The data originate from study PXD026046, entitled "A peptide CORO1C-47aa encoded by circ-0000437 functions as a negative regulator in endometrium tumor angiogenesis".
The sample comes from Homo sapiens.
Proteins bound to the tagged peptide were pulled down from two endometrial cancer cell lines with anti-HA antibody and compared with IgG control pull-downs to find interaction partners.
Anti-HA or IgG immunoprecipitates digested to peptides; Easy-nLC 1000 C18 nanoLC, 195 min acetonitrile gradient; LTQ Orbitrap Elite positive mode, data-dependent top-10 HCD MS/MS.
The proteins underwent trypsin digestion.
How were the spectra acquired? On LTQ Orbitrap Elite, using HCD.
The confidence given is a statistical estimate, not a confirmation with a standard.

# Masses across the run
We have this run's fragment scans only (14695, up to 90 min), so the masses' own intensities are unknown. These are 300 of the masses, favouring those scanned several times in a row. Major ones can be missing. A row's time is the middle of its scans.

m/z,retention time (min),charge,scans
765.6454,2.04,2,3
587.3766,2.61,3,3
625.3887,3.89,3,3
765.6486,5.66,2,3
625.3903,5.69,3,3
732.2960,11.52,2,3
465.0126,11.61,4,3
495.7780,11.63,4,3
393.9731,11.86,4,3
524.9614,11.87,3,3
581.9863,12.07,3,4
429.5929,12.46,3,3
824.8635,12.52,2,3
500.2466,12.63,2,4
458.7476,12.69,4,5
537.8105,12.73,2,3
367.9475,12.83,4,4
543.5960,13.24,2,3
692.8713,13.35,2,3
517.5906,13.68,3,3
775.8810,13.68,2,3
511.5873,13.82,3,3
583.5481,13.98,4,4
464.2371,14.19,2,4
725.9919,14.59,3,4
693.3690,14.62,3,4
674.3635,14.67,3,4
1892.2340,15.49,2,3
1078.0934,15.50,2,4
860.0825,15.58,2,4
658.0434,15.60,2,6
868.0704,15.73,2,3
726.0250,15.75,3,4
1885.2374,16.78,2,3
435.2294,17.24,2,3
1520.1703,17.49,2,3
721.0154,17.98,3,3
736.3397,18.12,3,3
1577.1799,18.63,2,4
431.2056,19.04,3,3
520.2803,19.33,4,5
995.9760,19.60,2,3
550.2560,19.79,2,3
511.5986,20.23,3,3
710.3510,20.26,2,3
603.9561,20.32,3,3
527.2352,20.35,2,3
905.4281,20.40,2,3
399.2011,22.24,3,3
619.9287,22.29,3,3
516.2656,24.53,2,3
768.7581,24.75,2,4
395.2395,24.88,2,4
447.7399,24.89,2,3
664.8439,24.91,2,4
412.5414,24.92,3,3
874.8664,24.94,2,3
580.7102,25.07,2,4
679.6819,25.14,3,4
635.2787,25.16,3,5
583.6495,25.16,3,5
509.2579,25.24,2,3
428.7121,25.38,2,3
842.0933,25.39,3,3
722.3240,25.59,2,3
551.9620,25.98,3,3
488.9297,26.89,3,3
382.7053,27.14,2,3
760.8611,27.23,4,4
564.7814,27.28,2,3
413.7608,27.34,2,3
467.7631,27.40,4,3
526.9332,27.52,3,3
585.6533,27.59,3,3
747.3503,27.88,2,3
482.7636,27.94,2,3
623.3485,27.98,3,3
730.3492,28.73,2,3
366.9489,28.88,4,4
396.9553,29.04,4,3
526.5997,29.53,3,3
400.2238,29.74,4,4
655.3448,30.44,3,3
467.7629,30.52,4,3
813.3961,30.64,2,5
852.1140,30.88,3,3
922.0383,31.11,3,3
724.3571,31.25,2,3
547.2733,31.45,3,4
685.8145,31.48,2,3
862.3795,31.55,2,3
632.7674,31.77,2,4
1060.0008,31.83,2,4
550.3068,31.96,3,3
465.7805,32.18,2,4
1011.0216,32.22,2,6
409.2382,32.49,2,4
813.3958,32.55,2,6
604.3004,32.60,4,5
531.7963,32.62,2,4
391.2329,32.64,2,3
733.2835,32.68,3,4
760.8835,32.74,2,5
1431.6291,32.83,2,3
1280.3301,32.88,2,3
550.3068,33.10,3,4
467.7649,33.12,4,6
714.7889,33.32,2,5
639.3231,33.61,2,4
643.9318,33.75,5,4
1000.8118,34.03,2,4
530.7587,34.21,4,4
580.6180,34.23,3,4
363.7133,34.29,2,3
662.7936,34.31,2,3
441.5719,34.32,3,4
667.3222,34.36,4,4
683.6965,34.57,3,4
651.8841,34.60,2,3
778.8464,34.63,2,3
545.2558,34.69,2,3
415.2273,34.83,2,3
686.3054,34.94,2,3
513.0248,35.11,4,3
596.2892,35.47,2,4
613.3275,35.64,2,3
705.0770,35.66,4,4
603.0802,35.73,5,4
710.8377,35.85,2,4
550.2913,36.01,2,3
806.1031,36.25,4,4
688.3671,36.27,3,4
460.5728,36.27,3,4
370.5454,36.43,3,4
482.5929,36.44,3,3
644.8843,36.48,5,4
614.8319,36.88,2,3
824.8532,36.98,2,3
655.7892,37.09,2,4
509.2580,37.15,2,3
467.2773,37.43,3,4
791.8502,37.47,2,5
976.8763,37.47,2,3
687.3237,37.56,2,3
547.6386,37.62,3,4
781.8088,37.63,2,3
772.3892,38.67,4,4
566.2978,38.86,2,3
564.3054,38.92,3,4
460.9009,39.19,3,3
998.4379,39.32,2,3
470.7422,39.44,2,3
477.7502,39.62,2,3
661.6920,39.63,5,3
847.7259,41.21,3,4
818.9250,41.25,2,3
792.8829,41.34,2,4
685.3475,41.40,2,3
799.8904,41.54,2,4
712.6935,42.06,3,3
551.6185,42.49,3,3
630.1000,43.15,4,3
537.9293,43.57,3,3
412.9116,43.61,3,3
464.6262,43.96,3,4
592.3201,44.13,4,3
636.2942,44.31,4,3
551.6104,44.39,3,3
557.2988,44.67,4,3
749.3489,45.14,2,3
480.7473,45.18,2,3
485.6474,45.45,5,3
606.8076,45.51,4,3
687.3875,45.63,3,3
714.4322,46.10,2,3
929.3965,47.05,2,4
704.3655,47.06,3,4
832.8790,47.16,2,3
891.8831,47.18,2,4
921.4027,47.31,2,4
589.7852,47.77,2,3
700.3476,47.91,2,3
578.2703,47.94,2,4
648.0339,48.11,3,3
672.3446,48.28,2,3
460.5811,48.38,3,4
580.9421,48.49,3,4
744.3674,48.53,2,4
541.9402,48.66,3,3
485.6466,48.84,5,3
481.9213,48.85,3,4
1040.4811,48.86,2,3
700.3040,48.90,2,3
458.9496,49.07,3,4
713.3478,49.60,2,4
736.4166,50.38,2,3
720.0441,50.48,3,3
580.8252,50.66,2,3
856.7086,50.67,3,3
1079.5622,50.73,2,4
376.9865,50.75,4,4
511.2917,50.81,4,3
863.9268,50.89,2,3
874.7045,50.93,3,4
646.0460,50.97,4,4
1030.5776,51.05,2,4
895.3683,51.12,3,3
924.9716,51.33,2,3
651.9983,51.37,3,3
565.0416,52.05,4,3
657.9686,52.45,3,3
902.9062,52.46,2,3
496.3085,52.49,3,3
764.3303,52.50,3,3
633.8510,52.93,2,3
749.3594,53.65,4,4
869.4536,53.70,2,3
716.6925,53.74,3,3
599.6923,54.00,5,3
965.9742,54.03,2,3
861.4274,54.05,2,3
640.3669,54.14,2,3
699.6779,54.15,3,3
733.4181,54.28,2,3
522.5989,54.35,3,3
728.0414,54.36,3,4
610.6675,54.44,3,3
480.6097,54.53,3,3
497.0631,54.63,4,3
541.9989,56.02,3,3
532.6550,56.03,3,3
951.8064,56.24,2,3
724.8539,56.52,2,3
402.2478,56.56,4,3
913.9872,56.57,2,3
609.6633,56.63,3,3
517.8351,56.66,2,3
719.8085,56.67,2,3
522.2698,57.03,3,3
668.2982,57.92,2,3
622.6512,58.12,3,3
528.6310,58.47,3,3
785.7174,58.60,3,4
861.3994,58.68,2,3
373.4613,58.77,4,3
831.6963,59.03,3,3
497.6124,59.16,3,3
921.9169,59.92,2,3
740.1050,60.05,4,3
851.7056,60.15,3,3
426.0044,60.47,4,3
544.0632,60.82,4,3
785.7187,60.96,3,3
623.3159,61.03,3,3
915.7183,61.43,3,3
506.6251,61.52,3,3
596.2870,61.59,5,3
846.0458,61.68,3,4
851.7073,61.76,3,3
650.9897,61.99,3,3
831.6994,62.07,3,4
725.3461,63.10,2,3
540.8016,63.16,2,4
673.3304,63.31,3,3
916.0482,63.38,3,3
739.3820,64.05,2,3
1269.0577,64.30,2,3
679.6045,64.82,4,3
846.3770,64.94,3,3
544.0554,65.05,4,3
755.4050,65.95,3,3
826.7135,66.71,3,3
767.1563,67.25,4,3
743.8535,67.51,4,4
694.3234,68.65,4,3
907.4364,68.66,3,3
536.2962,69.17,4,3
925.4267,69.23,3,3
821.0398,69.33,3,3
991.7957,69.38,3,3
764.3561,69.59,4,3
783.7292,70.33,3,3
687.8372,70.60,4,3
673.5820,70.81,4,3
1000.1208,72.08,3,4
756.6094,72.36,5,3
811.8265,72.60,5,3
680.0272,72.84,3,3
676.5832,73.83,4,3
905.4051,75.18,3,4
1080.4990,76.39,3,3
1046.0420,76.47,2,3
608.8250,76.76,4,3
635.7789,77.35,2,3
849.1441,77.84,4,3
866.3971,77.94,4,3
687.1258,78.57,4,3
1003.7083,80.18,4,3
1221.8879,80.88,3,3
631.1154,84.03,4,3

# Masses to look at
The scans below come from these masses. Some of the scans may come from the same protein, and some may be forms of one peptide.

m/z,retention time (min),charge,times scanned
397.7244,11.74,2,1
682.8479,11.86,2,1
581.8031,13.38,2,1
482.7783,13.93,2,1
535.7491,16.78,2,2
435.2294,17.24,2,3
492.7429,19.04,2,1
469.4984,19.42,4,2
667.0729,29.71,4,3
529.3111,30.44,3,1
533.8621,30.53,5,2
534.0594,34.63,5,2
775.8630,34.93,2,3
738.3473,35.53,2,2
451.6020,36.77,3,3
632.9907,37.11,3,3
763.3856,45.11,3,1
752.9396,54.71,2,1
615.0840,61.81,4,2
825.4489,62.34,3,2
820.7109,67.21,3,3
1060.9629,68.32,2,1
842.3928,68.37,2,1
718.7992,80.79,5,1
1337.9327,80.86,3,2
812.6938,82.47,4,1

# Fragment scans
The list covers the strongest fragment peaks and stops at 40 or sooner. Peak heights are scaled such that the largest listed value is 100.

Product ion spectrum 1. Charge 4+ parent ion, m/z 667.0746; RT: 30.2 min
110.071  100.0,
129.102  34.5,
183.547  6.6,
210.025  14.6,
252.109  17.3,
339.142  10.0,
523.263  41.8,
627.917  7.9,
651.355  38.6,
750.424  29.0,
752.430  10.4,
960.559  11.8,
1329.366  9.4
Match: HNSYTC(+57.02)EATHKTSTSPIVKSFNR 0.90
Annotation: imm. H (110.071) | b2 (252.109) | b3 (339.142) | y4 (523.263) | y5 (651.355) | y6 (750.424) | y8 (960.559)

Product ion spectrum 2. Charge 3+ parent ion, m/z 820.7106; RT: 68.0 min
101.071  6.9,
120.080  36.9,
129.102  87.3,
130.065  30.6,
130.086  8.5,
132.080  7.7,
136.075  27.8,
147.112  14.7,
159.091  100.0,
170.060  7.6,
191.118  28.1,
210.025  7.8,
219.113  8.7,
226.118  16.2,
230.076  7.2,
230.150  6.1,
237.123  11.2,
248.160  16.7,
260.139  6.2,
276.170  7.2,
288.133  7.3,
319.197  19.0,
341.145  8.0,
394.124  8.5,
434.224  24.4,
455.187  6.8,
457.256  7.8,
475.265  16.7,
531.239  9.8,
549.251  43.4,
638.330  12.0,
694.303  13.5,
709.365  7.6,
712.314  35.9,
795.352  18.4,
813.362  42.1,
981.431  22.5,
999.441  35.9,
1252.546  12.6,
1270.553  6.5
Match: unidentified

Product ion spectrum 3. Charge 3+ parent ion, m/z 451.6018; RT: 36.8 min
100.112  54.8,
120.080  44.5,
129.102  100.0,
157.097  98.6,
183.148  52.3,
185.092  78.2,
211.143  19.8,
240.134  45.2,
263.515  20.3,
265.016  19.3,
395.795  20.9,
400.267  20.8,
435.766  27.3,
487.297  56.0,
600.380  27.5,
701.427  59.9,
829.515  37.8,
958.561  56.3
Match: PSPIEKTISKPR 0.99
Annotation: a2 (157.097) | int(PI-CO) (183.148) | b2 (185.092) | int(PI) (211.143) | y3 (400.267) | y4 (487.297) | y5 (600.380) | y6 (701.427) | y7 (829.515) | y8 (958.561)

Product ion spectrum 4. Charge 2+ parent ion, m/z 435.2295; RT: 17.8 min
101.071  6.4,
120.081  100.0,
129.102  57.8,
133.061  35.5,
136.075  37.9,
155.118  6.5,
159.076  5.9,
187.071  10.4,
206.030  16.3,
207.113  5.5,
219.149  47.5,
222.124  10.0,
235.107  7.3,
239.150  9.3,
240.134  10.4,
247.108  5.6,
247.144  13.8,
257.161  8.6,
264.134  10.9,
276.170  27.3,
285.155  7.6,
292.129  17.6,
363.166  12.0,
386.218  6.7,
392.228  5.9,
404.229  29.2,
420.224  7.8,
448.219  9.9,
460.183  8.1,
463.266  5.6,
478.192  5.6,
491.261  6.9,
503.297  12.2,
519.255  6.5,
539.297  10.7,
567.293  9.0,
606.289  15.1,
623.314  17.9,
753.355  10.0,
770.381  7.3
Match: VFKQYAN 0.95
Protein: Immunoglobulin G-binding protein G (spg, P06654, Streptococcus sp.), a common contaminant
Annotation: imm. Q (101.071) | imm. F (120.081) | y1 (133.061) | imm. Y (136.075) | y2-NH3 (187.071) | int(YA-CO) (207.113) | a2 (219.149) | int(YA) (235.107) | b2 (247.144) | int(KQ) (257.161) | int(QY-CO) (264.134) | int(FK) (276.170) | int(QY) (292.129) | int(QYA) (363.166) | int(FKQ) (404.229) | int(KQY) (420.224) | y4-NH3 (478.192) | int(KQYA) (491.261) | b4 (503.297) | int(FKQY) (567.293) | y5-NH3 (606.289) | y5 (623.314) | y6-NH3 (753.355) | y6 (770.381)

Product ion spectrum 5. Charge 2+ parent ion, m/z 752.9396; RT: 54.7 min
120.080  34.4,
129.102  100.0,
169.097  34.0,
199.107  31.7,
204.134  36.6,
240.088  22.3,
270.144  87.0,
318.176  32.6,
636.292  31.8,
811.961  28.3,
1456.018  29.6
Match: TPAVTTYKLVINGK 0.90
Protein: Immunoglobulin G-binding protein G (spg, P06654, Streptococcus sp.), a common contaminant
Annotation: y1-H2O (129.102) | int(PA) (169.097) | b2 (199.107) | y2 (204.134) | b3 (270.144) | y3 (318.176)

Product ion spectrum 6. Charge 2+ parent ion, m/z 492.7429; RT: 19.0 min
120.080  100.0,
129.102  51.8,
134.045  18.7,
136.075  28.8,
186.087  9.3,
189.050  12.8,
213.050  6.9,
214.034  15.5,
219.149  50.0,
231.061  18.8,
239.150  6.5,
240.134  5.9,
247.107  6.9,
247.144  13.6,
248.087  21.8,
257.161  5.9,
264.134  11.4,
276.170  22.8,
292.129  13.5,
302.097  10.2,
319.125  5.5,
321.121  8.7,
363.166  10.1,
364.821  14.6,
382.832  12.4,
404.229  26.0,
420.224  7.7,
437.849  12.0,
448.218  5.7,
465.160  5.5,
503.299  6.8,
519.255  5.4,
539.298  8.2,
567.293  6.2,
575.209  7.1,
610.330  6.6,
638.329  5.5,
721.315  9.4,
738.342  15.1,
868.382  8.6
Relative to scan 4, this peptide measures about 115.03 Da heavier. Shared peaks include scan 4's b2 and b4. Shifted by that mass: scan 4's y1 to 248.087 (y2 here), y5 to 738.342 (y6 here).
Match: VFKQYAND 0.99
Protein: Immunoglobulin G-binding protein G (spg, P06654, Streptococcus sp.), a common contaminant
Annotation: imm. F (120.080) | y1 (134.045) | imm. Y (136.075) | int(AN) (186.087) | a2 (219.149) | y2-NH3 (231.061) | b2 (247.144) | y2 (248.087) | int(KQ) (257.161) | int(QY-CO) (264.134) | int(FK) (276.170) | int(QY) (292.129) | y3-NH3 (302.097) | y3 (319.125) | int(QYA) (363.166) | int(FKQ) (404.229) | int(KQY) (420.224) | y4-NH3 (465.160) | b4 (503.299) | int(FKQY) (567.293) | y6-NH3 (721.315) | y6 (738.342) | y7-NH3 (868.382)

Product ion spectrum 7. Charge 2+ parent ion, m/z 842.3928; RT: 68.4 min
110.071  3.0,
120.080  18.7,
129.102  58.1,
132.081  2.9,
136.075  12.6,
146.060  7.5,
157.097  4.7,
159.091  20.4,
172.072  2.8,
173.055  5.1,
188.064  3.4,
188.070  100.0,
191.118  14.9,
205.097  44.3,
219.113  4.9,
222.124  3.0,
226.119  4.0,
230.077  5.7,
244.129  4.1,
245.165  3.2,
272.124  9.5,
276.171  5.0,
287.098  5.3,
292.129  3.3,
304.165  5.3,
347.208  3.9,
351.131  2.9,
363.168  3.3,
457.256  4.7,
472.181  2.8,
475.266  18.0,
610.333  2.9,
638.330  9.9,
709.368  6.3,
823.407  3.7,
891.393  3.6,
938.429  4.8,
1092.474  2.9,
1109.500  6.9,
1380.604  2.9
Match: AFKQYANDNGVDGVW 0.99
Protein: Immunoglobulin G-binding protein G (spg, P06654, Streptococcus sp.), a common contaminant
Annotation: imm. F (120.080) | int(GV-CO) (129.102) | imm. Y (136.075) | int(GV) (157.097) | imm. W (159.091) | int(NG) (172.072) | int(DG) (173.055) | a2 (191.118) | y1 (205.097) | b2 (219.113) | int(ND) (230.077) | int(GVD) (272.124) | int(FK) (276.171) | int(DNG) (287.098) | int(QY) (292.129) | y2 (304.165) | b3 (347.208) | int(QYA) (363.168) | b4-H2O (457.256) | b4 (475.266) | a5 (610.333) | b5 (638.330) | b6 (709.368) | b7 (823.407) | b8 (938.429) | b10-NH3 (1092.474) | b10 (1109.500) | b13 (1380.604)

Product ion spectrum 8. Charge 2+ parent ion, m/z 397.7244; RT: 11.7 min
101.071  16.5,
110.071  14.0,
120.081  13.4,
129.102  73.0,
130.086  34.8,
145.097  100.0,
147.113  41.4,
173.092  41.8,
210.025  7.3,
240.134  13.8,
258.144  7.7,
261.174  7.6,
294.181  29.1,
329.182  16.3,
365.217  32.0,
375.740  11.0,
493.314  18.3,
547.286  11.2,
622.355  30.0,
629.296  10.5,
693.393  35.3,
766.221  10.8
Match: TAEKAFK 0.99
Protein: Immunoglobulin G-binding protein G (spg, P06654, Streptococcus sp.), a common contaminant
Annotation: imm. F (120.081) | y1-H2O (129.102) | y1-NH3 (130.086) | a2 (145.097) | y1 (147.113) | b2 (173.092) | int(EK-H2O) (240.134) | int(EK) (258.144) | y2 (294.181) | int(AEK) (329.182) | y3 (365.217) | y4 (493.314) | y5 (622.355) | y6 (693.393)

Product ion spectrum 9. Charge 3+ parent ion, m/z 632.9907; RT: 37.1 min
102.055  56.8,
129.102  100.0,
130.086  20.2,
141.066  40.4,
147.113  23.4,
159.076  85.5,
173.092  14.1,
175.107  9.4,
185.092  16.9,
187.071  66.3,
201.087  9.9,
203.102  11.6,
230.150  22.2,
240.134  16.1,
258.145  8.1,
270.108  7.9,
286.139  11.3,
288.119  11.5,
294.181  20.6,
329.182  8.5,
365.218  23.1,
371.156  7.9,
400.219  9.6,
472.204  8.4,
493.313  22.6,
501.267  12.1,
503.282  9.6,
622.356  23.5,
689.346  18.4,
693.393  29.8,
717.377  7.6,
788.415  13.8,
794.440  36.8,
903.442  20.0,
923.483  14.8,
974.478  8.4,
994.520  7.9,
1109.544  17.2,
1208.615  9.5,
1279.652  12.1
Against scan 8, the neutral mass is about 1102.52 Da heavier. The peaks in common include scan 8's y1, y2, y3, y4, y5 and y6.
Match: GETTTKAVDAETAEKAFK 0.99
Protein: Immunoglobulin G-binding protein G (spg, P06654, Streptococcus sp.), a common contaminant
Annotation: imm. E (102.055) | y1-H2O (129.102) | y1-NH3 (130.086) | y1 (147.113) | a2 (159.076) | int(TA) (173.092) | int(TT-CO) (175.107) | int(TT-H2O) (185.092) | b2 (187.071) | int(AE) (201.087) | int(TT) (203.102) | int(TK) (230.150) | int(EK-H2O) (240.134) | int(EK) (258.145) | b3-H2O (270.108) | int(AVD) (286.139) | b3 (288.119) | y2 (294.181) | int(AEK) (329.182) | y3 (365.218) | b4-H2O (371.156) | int(AEKA) (400.219) | b5-H2O (472.204) | y4 (493.313) | y5 (622.356) | b7 (689.346) | y6 (693.393) | b8 (788.415) | y7 (794.440) | b9 (903.442) | y8 (923.483) | b10 (974.478) | y9 (994.520) | y10 (1109.544) | y11 (1208.615) | y12 (1279.652)

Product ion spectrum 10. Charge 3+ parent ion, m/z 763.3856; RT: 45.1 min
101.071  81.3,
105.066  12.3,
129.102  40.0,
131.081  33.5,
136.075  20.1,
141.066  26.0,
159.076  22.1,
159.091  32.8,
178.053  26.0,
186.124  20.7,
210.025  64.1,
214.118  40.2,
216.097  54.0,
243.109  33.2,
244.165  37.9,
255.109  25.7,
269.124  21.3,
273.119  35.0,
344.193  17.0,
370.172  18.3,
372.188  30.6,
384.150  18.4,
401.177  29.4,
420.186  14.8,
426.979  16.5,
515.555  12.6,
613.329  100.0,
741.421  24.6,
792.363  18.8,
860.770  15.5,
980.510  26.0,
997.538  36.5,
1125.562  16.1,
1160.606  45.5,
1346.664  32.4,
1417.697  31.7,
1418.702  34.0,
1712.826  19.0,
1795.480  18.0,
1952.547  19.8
Match: ASQD(-18.01)VSTTVAWYQQKPGQSPK 0.70 / AS(-18.01)QDVSTTVAWYQQKPGQSPK 0.05
Annotation for the leading candidate: imm. Q (101.071) | y1-H2O (129.102) | a2 (131.081) | imm. Y (136.075) | b2-H2O (141.066) | b2 (159.076) | imm. W (159.091) | int(SQ) (216.097) | y2 (244.165) | int(GQS-H2O) (255.109) | b3-H2O (269.124) | int(GQS) (273.119) | int(PGQS) (370.172) | b4 (384.150) | int(YQQ) (420.186) | y6 (613.329) | y7 (741.421) | y9-NH3 (980.510) | y9 (997.538) | y10 (1160.606)

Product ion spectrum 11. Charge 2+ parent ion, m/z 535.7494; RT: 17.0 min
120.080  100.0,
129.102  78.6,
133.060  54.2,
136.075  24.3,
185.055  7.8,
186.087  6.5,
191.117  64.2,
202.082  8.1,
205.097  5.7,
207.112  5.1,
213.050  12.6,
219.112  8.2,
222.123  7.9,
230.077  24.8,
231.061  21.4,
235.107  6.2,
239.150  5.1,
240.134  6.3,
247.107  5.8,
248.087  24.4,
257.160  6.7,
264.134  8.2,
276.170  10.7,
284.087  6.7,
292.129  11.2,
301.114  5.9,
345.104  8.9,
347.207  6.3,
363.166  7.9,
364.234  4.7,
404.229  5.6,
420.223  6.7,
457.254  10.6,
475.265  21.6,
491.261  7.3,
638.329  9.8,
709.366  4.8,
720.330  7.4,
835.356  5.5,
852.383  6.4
Relative to scan 7, this peptide measures about 613.29 Da lighter. The peaks in common include that scan's b2, b3, b4, b5 and b6.
Match: AFKQYANDN 0.99
Protein: Immunoglobulin G-binding protein G (spg, P06654, Streptococcus sp.), a common contaminant
Annotation: imm. F (120.080) | y1 (133.060) | imm. Y (136.075) | int(AN) (186.087) | a2 (191.117) | int(YA-CO) (207.112) | b2 (219.112) | y2-H2O (230.077) | y2-NH3 (231.061) | int(YA) (235.107) | y2 (248.087) | int(KQ) (257.160) | int(QY-CO) (264.134) | int(FK) (276.170) | int(QY) (292.129) | int(AND) (301.114) | y3-NH3 (345.104) | b3 (347.207) | int(QYA) (363.166) | int(FKQ) (404.229) | int(KQY) (420.223) | b4-H2O (457.254) | b4 (475.265) | int(KQYA) (491.261) | b5 (638.329) | b6 (709.366) | y7-NH3 (835.356) | y7 (852.383)

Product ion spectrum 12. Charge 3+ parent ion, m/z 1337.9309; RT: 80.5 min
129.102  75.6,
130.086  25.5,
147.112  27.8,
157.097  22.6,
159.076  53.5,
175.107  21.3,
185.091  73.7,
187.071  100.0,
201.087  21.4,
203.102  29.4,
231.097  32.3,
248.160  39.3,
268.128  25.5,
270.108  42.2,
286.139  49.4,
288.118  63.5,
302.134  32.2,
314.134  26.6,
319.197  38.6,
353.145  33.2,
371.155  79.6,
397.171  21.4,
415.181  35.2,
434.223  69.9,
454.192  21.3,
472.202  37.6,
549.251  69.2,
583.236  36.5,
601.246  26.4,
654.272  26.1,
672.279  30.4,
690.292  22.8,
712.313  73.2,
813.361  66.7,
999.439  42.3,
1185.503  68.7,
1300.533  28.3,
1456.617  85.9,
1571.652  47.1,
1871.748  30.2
Match: GETTTEAVDAATAEKVFKQYANDN(+0.98)GVDGEWTYDDATK 0.85
Protein: Immunoglobulin G-binding protein G (spg, P06654, Streptococcus sp.), a common contaminant
Annotation: y1-H2O (129.102) | y1-NH3 (130.086) | y1 (147.112) | int(GV) (157.097) | a2 (159.076) | int(TT-CO) (175.107) | int(TT-H2O) (185.091) | b2 (187.071) | int(EA) (201.087) | int(TT) (203.102) | int(ET) (231.097) | y2 (248.160) | b3-H2O (270.108) | int(AVD) (286.139) | b3 (288.118) | int(TEA) (302.134) | y3 (319.197) | b4-H2O (371.155) | int(EAVD) (415.181) | y4 (434.223) | b5-H2O (472.202) | y5 (549.251) | b6-H2O (601.246) | b7-H2O (672.279) | b7 (690.292) | y6 (712.313) | y7 (813.361) | y8 (999.439) | y10 (1185.503) | y11 (1300.533) | y13 (1456.617) | y14 (1571.652) | y17 (1871.748)

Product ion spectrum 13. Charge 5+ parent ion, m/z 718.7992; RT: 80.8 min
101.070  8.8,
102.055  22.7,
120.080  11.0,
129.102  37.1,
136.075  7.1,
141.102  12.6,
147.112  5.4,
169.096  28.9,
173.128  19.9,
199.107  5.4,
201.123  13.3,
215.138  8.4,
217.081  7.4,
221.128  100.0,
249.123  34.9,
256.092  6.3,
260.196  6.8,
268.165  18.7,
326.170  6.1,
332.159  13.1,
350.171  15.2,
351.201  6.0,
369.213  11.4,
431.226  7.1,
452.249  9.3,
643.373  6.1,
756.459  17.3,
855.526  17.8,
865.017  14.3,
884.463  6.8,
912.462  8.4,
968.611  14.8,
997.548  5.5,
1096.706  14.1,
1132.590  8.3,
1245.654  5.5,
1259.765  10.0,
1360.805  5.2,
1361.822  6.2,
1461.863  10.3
Match: TFTVTEKPEVIDASELTPAVTTYKLVIN(-17.03)GKTLK 0.35
Protein: Immunoglobulin G-binding protein G (spg, P06654, Streptococcus sp.), a common contaminant, if the peptide is right
Annotation: imm. E (102.055) | imm. F (120.080) | y1-H2O (129.102) | imm. Y (136.075) | int(PA-CO) (141.102) | y1 (147.112) | int(PA) (169.096) | int(TV-CO) (173.128) | int(TP) (199.107) | int(TV) (201.123) | int(LT) (215.138) | int(SE) (217.081) | a2 (221.128) | b2 (249.123) | y2 (260.196) | int(PAV) (268.165) | int(PEV) (326.170) | b3-H2O (332.159) | b3 (350.171) | int(TPAV) (369.213) | b4-H2O (431.226) | y6 (643.373) | y7 (756.459) | y8 (855.526) | y16 2+ (865.017) | y9 (968.611) | y10 (1096.706) | b10 (1132.590) | y11 (1259.765) | y12 (1360.805) | y13 (1461.863)

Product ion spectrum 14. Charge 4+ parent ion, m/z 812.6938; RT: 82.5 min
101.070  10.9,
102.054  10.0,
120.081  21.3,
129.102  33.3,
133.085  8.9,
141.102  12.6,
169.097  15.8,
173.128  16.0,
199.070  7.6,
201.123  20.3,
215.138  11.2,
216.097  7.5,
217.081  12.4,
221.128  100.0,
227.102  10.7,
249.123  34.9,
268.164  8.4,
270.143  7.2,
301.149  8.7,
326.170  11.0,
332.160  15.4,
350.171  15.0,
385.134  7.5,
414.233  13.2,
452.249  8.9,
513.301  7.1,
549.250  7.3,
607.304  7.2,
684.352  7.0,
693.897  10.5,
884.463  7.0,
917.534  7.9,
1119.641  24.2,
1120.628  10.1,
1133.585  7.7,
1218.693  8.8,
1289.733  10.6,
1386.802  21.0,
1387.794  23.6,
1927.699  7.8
Match: TFTVTEKPEVIDASELTPAVTTYKLVIN(-17.03)GK 0.35
Protein: Immunoglobulin G-binding protein G (spg, P06654, Streptococcus sp.), a common contaminant, if the peptide is right
Annotation: imm. E (102.054) | imm. F (120.081) | y1-H2O (129.102) | int(PA-CO) (141.102) | int(PA) (169.097) | int(TV-CO) (173.128) | int(SE-H2O) (199.070) | int(TV) (201.123) | int(LT) (215.138) | int(SE) (217.081) | a2 (221.128) | int(PE) (227.102) | b2 (249.123) | int(PAV) (268.164) | int(TPA) (270.143) | y3 (301.149) | int(PEV) (326.170) | b3-H2O (332.160) | b3 (350.171) | y4 (414.233) | y5 (513.301) | y13 2+ (693.897) | y8 (917.534) | y10 (1119.641) | y11 (1218.693) | y12 (1289.733) | y13 (1386.802)

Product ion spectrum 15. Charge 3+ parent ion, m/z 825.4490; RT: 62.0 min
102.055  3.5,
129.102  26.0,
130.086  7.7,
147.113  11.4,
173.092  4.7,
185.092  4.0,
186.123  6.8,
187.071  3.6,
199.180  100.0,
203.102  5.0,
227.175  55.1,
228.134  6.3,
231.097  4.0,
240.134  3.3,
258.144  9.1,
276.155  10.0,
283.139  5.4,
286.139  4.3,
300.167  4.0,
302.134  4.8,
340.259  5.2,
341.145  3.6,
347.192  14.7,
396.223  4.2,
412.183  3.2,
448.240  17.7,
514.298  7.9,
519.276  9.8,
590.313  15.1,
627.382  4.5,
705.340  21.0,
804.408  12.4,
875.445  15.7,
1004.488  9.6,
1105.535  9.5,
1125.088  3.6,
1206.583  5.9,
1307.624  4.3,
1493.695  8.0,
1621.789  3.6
Match: LILNGKTLKGETTTEAVDAATAEK 0.99
Protein: Immunoglobulin G-binding protein G (spg, P06654, Streptococcus sp.), a common contaminant
Annotation: imm. E (102.055) | y1-H2O (129.102) | y1-NH3 (130.086) | y1 (147.113) | int(AT) (173.092) | int(TT-H2O) (185.092) | int(GK) (186.123) | int(GE) (187.071) | a2 (199.180) | int(TT) (203.102) | b2 (227.175) | int(LN) (228.134) | int(ET) (231.097) | y2-H2O (258.144) | y2 (276.155) | int(AVD) (286.139) | int(NGK) (300.167) | int(TEA) (302.134) | b3 (340.259) | y3 (347.192) | y4 (448.240) | y5 (519.276) | y6 (590.313) | y7 (705.340) | y8 (804.408) | y9 (875.445) | y10 (1004.488) | y11 (1105.535) | y12 (1206.583) | y13 (1307.624) | y15 (1493.695) | y16 (1621.789)

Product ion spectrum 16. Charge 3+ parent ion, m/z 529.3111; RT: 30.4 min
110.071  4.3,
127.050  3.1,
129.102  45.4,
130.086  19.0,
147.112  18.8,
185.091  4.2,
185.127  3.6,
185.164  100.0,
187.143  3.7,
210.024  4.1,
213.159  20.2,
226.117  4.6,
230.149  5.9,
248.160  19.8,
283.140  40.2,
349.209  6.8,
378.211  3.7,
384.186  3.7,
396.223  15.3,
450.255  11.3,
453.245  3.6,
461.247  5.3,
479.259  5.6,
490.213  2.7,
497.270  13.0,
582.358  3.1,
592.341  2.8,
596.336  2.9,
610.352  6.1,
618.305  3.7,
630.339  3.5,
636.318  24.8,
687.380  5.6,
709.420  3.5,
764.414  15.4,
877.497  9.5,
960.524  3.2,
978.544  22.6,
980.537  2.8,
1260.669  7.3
Match: LVIN(-17.03)GKTLKGETTTK 0.70
Protein: Immunoglobulin G-binding protein G (spg, P06654, Streptococcus sp.), a common contaminant, if the peptide is right
Annotation: y1-H2O (129.102) | y1-NH3 (130.086) | y1 (147.112) | a2 (185.164) | b2 (213.159) | y2-H2O (230.149) | y2 (248.160) | int(N(-17.03)GK) (283.140) | y3 (349.209) | int(N(-17.03)GKT) (384.186) | int(IN(-17.03)GK) (396.223) | y4 (450.255) | b12-H2O 2+ (610.352) | y6-H2O (618.305) | y6 (636.318) | y13 2+ (687.380) | b7 (709.420) | y7 (764.414) | y8 (877.497) | y9-H2O (960.524) | y9 (978.544) | y12 (1260.669)

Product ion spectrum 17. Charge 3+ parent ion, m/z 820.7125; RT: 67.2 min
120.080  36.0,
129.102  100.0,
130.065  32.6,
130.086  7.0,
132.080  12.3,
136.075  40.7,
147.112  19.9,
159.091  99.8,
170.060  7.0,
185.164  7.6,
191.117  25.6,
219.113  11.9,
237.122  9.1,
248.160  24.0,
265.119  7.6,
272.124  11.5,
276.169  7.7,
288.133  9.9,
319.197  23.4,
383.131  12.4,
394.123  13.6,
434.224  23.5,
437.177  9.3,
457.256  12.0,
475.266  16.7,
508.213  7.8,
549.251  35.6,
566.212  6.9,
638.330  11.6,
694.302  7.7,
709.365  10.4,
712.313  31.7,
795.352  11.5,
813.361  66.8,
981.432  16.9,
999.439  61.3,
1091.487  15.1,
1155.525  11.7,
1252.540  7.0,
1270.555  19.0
Against scan 7, the neutral mass is about 776.34 Da heavier. Recurring here: that scan's b2, b4, b5 and b6.
Match: AFKQYAND(-18.01)NGVDGVWTYDDATK 0.85
Protein: Immunoglobulin G-binding protein G (spg, P06654, Streptococcus sp.), a common contaminant
Annotation: imm. F (120.080) | y1-H2O (129.102) | y1-NH3 (130.086) | imm. Y (136.075) | y1 (147.112) | imm. W (159.091) | a2 (191.117) | b2 (219.113) | int(TY-CO) (237.122) | y2 (248.160) | int(TY) (265.119) | int(GVD) (272.124) | int(FK) (276.169) | int(WT) (288.133) | y3 (319.197) | int(ND(-18.01)NG) (383.131) | int(YDD) (394.123) | y4 (434.224) | b4-H2O (457.256) | b4 (475.266) | y5 (549.251) | b5 (638.330) | y6-H2O (694.302) | b6 (709.365) | y6 (712.313) | y7-H2O (795.352) | y7 (813.361) | y8-H2O (981.432) | y8 (999.439) | b10 (1091.487) | y10 (1155.525) | y11-H2O (1252.540) | y11 (1270.555)

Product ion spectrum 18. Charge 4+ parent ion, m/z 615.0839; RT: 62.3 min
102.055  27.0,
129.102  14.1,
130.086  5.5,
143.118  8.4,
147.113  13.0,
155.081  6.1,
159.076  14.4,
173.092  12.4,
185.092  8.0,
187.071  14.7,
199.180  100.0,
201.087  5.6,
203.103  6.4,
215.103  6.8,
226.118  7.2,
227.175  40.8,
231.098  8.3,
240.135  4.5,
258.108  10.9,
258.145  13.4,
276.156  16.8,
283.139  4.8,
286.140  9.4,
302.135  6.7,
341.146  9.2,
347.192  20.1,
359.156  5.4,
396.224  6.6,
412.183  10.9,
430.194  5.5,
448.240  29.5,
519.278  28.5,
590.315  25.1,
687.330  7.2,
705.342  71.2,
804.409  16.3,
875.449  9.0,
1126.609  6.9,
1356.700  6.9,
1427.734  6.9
Match: LILN(-17.03)GKTLKGETTTEAVDAATAEK 0.30
Protein: Immunoglobulin G-binding protein G (spg, P06654, Streptococcus sp.), a common contaminant, if the peptide is right
Annotation: imm. E (102.055) | y1-H2O (129.102) | y1-NH3 (130.086) | y1 (147.113) | int(AT-H2O) (155.081) | int(GE-CO) (159.076) | int(AT) (173.092) | int(TT-H2O) (185.092) | int(GE) (187.071) | a2 (199.180) | int(EA) (201.087) | int(TT) (203.103) | int(VD) (215.103) | b2 (227.175) | int(ET) (231.098) | int(DAA) (258.108) | y2-H2O (258.145) | y2 (276.156) | int(N(-17.03)GK) (283.139) | int(AVD) (286.140) | int(TEA) (302.135) | y3 (347.192) | int(DAAT) (359.156) | int(LN(-17.03)GK) (396.224) | y4 (448.240) | y5 (519.278) | y6 (590.315) | y7-H2O (687.330) | y7 (705.342) | y8 (804.409) | y9 (875.449)

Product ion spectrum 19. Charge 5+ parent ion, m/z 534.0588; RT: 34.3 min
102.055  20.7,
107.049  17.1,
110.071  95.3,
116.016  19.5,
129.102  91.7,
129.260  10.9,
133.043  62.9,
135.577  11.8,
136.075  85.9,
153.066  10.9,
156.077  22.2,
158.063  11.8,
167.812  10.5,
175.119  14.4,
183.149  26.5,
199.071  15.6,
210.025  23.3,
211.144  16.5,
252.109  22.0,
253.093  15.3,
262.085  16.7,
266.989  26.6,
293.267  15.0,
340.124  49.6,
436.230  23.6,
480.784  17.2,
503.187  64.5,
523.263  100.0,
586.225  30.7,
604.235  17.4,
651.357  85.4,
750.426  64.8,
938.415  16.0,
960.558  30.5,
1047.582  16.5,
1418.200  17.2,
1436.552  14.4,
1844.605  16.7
Against scan 1, this peptide measures about 0.99 Da heavier. Shared peaks include scan 1's y4, y5, y6 and y8. Shifted by that mass: scan 1's b2 to 253.093, b3 to 340.124.
Match: HN(+0.98)SYTC(+57.02)EATHKTSTSPIVKSFNR 0.95
Annotation: imm. E (102.055) | imm. H (110.071) | imm. C(cam) (133.043) | imm. Y (136.075) | y1 (175.119) | int(PI-CO) (183.149) | int(PI) (211.144) | b2 (253.093) | int(TC(+57.02)) (262.085) | b3 (340.124) | y3 (436.230) | y8 2+ (480.784) | b4 (503.187) | y4 (523.263) | b5-H2O (586.225) | b5 (604.235) | y5 (651.357) | y6 (750.426) | y8 (960.558)

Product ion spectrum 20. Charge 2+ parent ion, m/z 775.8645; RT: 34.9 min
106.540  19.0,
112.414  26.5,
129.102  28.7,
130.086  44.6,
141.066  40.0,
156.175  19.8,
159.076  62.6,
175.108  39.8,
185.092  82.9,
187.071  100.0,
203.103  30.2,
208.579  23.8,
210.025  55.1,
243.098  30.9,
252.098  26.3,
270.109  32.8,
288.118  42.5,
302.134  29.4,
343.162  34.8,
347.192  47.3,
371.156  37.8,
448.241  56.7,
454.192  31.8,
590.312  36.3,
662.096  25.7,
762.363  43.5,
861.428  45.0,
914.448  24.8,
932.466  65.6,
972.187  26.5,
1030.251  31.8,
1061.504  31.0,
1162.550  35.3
Against scan 15, the neutral mass is about 923.61 Da lighter. The peaks in common include scan 15's y3, y4 and y6.
Match: GETTTEAVD(+57.02)AATAEK 0.90
Protein: Immunoglobulin G-binding protein G (spg, P06654, Streptococcus sp.), a common contaminant
Annotation: y1-H2O (129.102) | y1-NH3 (130.086) | a2 (159.076) | int(TT-CO) (175.108) | int(TT-H2O) (185.092) | b2 (187.071) | int(TT) (203.103) | b3-H2O (270.109) | b3 (288.118) | int(TEA) (302.134) | int(AVD(+57.02)) (343.162) | y3 (347.192) | b4-H2O (371.156) | y4 (448.241) | y6 (590.312) | y7 (762.363) | y8 (861.428) | y9-H2O (914.448) | y9 (932.466) | y10 (1061.504) | y11 (1162.550)

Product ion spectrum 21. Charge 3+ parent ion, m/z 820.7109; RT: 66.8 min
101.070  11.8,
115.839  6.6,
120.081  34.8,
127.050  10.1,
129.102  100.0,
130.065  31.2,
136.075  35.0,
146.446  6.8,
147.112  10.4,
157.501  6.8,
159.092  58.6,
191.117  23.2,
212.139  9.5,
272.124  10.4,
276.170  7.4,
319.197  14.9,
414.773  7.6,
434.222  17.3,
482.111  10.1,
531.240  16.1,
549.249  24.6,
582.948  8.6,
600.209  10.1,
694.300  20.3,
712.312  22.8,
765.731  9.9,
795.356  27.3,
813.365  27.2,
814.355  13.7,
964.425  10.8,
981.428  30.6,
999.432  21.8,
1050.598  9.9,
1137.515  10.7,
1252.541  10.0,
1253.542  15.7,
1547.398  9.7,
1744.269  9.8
Match: no confident match

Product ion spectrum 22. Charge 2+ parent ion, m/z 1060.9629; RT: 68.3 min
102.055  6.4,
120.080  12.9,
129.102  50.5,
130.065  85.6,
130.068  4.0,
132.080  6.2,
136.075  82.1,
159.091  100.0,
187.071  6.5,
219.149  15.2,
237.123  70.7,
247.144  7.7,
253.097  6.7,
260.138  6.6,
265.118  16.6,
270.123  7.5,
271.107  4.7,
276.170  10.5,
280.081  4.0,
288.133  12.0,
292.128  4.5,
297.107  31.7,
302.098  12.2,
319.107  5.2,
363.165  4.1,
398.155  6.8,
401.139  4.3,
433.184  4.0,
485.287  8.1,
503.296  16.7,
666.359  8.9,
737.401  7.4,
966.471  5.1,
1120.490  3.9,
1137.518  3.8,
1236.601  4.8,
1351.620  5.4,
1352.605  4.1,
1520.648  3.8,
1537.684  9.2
Match: VFKQYANDNGVDGEWTYD 0.99
Protein: Immunoglobulin G-binding protein G (spg, P06654, Streptococcus sp.), a common contaminant
Annotation: imm. E (102.055) | imm. F (120.080) | imm. Y (136.075) | imm. W (159.091) | int(GE) (187.071) | a2 (219.149) | int(TY-CO) (237.123) | b2 (247.144) | int(WT-CO) (260.138) | int(TY) (265.118) | int(WT-H2O) (270.123) | int(FK) (276.170) | int(WT) (288.133) | int(QY) (292.128) | y2 (297.107) | int(DGE) (302.098) | int(QYA) (363.165) | y3 (398.155) | int(NDNG) (401.139) | b4-H2O (485.287) | b4 (503.296) | b5 (666.359) | b6 (737.401) | b8 (966.471) | b10-NH3 (1120.490) | b10 (1137.518) | b11 (1236.601) | b12 (1351.620) | b14-NH3 (1520.648) | b14 (1537.684)

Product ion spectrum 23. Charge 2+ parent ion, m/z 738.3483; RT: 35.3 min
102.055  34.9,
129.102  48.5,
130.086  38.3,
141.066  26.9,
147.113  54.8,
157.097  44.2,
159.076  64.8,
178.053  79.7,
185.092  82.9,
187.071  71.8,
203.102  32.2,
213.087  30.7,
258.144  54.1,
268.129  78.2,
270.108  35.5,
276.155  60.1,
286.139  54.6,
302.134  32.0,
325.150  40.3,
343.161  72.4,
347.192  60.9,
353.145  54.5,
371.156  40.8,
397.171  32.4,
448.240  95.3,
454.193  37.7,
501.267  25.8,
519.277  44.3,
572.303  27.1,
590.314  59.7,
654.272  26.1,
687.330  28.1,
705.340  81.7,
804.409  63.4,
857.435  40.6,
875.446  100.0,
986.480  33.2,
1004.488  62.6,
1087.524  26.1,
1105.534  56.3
Match: GETT(-18.01)TEAVDAATAEK 0.50 / GET(-18.01)TTEAVDAATAEK 0.30 / GETTT(-18.01)EAVDAATAEK 0.10
Protein: Immunoglobulin G-binding protein G (spg, P06654, Streptococcus sp.), a common contaminant
Annotation for the leading candidate: imm. E (102.055) | y1-H2O (129.102) | y1-NH3 (130.086) | y1 (147.113) | int(TT(-18.01)-CO) (157.097) | a2 (159.076) | int(TT(-18.01)) (185.092) | b2 (187.071) | y2-H2O (258.144) | int(TT(-18.01)T-H2O) (268.129) | b3-H2O (270.108) | y2 (276.155) | int(TT(-18.01)T) (286.139) | int(TEA) (302.134) | a4 (343.161) | y3 (347.192) | b4-H2O (353.145) | b4 (371.156) | y4 (448.240) | b5-H2O (454.193) | y5-H2O (501.267) | y5 (519.277) | y6-H2O (572.303) | y6 (590.314) | b7-H2O (654.272) | y7-H2O (687.330) | y7 (705.340) | y8 (804.409) | y9-H2O (857.435) | y9 (875.446) | y10-H2O (986.480) | y10 (1004.488) | y11-H2O (1087.524) | y11 (1105.534)

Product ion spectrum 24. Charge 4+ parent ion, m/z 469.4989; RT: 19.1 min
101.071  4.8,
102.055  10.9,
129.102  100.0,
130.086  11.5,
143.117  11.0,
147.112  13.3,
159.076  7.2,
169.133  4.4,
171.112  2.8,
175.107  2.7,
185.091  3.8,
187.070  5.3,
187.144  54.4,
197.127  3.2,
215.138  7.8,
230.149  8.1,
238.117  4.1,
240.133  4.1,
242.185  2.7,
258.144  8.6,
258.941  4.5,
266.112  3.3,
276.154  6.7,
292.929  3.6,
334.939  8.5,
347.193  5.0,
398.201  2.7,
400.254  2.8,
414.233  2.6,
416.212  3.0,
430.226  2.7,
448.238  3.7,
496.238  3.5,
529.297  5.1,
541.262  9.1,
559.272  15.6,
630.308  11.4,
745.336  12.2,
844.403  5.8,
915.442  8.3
Match: TLKGETTTKAVDAE(-18.01)TAEK 0.50 / TLKGETTTKAVDAET(-18.01)AEK 0.35
Protein: Immunoglobulin G-binding protein G (spg, P06654, Streptococcus sp.), a common contaminant
Annotation for the leading candidate: imm. E (102.055) | y1-H2O (129.102) | y1-NH3 (130.086) | int(AV-CO) (143.117) | y1 (147.112) | int(GE-CO) (159.076) | int(AV) (171.112) | int(GE) (187.070) | a2 (187.144) | b2-H2O (197.127) | b2 (215.138) | int(TK) (230.149) | int(LK) (242.185) | y2-H2O (258.144) | y2 (276.154) | y3 (347.193) | b4 (400.254) | int(KAVD) (414.233) | int(KGET) (416.212) | y4-H2O (430.226) | y4 (448.238) | b5 (529.297) | y5-H2O (541.262) | y5 (559.272) | y6 (630.308) | y7 (745.336) | y8 (844.403) | y9 (915.442)

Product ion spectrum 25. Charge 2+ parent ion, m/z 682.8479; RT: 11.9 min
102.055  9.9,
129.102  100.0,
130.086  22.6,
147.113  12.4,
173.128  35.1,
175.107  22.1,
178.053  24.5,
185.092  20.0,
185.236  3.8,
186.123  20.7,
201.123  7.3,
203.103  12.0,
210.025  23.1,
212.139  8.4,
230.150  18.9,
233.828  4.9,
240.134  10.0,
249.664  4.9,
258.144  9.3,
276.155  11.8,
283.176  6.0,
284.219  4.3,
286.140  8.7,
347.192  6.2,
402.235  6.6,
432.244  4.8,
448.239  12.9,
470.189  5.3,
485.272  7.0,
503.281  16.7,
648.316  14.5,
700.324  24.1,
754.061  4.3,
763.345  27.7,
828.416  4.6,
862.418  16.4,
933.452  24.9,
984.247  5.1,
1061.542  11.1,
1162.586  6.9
Match: TTTKAVDAETAEK 0.99
Protein: Immunoglobulin G-binding protein G (spg, P06654, Streptococcus sp.), a common contaminant
Annotation: imm. E (102.055) | y1-H2O (129.102) | y1-NH3 (130.086) | y1 (147.113) | a2 (175.107) | b2-H2O (185.092) | b2 (203.103) | int(TK-H2O) (212.139) | int(TK) (230.150) | y2-H2O (258.144) | y2 (276.155) | b3-H2O (286.140) | y3 (347.192) | int(TTKA) (402.235) | b4 (432.244) | y4 (448.239) | b5-H2O (485.272) | b5 (503.281) | y6 (648.316) | y7 (763.345) | y8 (862.418) | y9 (933.452) | y10 (1061.542) | y11 (1162.586)

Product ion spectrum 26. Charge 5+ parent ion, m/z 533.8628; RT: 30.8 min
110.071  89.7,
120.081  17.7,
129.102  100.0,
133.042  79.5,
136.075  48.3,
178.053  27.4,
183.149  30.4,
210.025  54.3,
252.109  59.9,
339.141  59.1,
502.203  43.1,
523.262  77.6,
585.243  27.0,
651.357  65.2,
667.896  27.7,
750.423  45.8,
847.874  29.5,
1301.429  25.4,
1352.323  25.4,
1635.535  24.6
The same neutral mass as scan 1, at another charge. Shared peaks include scan 1's b2, b3, y4, y5 and y6.
Match: HNSYTC(+57.02)EATHKTSTSPIVKSFNR 0.90
Annotation: imm. H (110.071) | imm. F (120.081) | imm. C(cam) (133.042) | imm. Y (136.075) | b2 (252.109) | b3 (339.141) | b4 (502.203) | y4 (523.262) | b5-H2O (585.243) | y5 (651.357) | y6 (750.423)

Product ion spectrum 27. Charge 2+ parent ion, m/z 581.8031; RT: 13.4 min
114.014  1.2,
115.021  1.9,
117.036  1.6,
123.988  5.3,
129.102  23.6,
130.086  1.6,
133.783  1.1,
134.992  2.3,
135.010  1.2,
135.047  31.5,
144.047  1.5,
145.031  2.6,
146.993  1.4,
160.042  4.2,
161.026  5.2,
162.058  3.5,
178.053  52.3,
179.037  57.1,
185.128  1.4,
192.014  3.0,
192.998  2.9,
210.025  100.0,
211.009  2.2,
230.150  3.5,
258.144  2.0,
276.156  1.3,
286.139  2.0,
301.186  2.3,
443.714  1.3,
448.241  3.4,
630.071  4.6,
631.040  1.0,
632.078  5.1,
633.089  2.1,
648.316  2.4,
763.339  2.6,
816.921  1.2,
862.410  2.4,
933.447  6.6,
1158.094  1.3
Against scan 25, the neutral mass is about 202.09 Da lighter. Recurring here: that scan's y2, y4, y6, y7, y8 and y9. Moved by the same mass: that scan's b4 to 230.150 (b2 here), b5 to 301.186 (b3 here).
Match: TKAVDAETAEK 0.90
Protein: Immunoglobulin G-binding protein G (spg, P06654, Streptococcus sp.), a common contaminant
Annotation: y1-H2O (129.102) | y1-NH3 (130.086) | b2 (230.150) | b5 2+ (258.144) | y2 (276.156) | b3 (301.186) | y4 (448.241) | y6 (648.316) | y7 (763.339) | y8 (862.410) | y9 (933.447)

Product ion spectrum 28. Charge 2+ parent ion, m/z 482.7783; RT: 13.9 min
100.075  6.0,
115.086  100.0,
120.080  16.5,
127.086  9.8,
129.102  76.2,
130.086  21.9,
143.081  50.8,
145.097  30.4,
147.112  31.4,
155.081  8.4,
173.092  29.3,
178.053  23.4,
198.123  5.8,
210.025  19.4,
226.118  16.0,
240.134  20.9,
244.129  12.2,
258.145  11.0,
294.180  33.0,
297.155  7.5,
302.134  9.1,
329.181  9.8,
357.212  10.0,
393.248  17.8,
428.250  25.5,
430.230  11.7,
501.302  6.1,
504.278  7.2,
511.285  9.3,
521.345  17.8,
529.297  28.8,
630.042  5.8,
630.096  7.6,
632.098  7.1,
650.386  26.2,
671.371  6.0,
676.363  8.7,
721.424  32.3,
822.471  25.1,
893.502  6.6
Match: AATAEKVFK 0.99
Protein: Immunoglobulin G-binding protein G (spg, P06654, Streptococcus sp.), a common contaminant
Annotation: a2 (115.086) | imm. F (120.080) | y1-H2O (129.102) | y1-NH3 (130.086) | b2 (143.081) | int(AT-CO) (145.097) | y1 (147.112) | int(AT-H2O) (155.081) | int(AT) (173.092) | b3-H2O (226.118) | int(EK-H2O) (240.134) | b3 (244.129) | int(EK) (258.145) | y2 (294.180) | b4-H2O (297.155) | int(TAE) (302.134) | int(AEK) (329.181) | int(EKV) (357.212) | y3 (393.248) | int(AEKV) (428.250) | int(TAEK) (430.230) | int(EKVF) (504.278) | y4 (521.345) | y5 (650.386) | b7 (671.371) | y6 (721.424) | y7 (822.471) | y8 (893.502)

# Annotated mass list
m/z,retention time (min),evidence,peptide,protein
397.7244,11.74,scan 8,TAEKAFK,"spg of Streptococcus sp., a contaminant"
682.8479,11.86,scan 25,TTTKAVDAETAEK,"spg of Streptococcus sp., a contaminant"
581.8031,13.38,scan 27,TKAVDAETAEK,"spg of Streptococcus sp., a contaminant"
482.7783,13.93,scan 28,AATAEKVFK,"spg of Streptococcus sp., a contaminant"
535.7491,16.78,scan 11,AFKQYANDN,"spg of Streptococcus sp., a contaminant"
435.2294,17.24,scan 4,VFKQYAN,"spg of Streptococcus sp., a contaminant"
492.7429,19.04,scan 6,VFKQYAND,"spg of Streptococcus sp., a contaminant"
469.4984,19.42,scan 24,TLKGETTTKAVDAE(-18.01)TAEK (site uncertain),"spg of Streptococcus sp., a contaminant"
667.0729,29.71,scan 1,HNSYTC(+57.02)EATHKTSTSPIVKSFNR,-
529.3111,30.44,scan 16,LVIN(-17.03)GKTLKGETTTK (uncertain),"spg of Streptococcus sp., a contaminant, if the peptide is right"
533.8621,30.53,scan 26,HNSYTC(+57.02)EATHKTSTSPIVKSFNR,-
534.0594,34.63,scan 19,HN(+0.98)SYTC(+57.02)EATHKTSTSPIVKSFNR,-
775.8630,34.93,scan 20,GETTTEAVD(+57.02)AATAEK,"spg of Streptococcus sp., a contaminant"
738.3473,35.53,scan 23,GETT(-18.01)TEAVDAATAEK (site uncertain),"spg of Streptococcus sp., a contaminant"
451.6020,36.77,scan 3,PSPIEKTISKPR,-
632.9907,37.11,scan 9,GETTTKAVDAETAEKAFK,"spg of Streptococcus sp., a contaminant"
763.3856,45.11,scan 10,ASQD(-18.01)VSTTVAWYQQKPGQSPK (uncertain),-
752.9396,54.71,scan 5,TPAVTTYKLVINGK,"spg of Streptococcus sp., a contaminant"
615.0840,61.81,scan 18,LILN(-17.03)GKTLKGETTTEAVDAATAEK (only a guess),"spg of Streptococcus sp., a contaminant, if the peptide is right"
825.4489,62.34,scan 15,LILNGKTLKGETTTEAVDAATAEK,"spg of Streptococcus sp., a contaminant"
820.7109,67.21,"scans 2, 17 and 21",AFKQYAND(-18.01)NGVDGVWTYDDATK,"spg of Streptococcus sp., a contaminant"
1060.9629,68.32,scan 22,VFKQYANDNGVDGEWTYD,"spg of Streptococcus sp., a contaminant"
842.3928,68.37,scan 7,AFKQYANDNGVDGVW,"spg of Streptococcus sp., a contaminant"
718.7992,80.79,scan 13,TFTVTEKPEVIDASELTPAVTTYKLVIN(-17.03)GKTLK (only a guess),"spg of Streptococcus sp., a contaminant, if the peptide is right"
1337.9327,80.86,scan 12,GETTTEAVDAATAEKVFKQYANDN(+0.98)GVDGEWTYDDATK,"spg of Streptococcus sp., a contaminant"
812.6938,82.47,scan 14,TFTVTEKPEVIDASELTPAVTTYKLVIN(-17.03)GK (only a guess),"spg of Streptococcus sp., a contaminant, if the peptide is right"

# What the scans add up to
- Scans 4, 5, 6, 7, 8, 9, 11, 12, 15, 17, 20, 22, 23, 24, 25, 27 and 28: 16 peptides of Immunoglobulin G-binding protein G (spg, P06654, Streptococcus sp.), a common contaminant. These scans cover residues 231-276 and 293-346 of its 448 residues. Scans 13, 14, 16 and 18 may belong here too.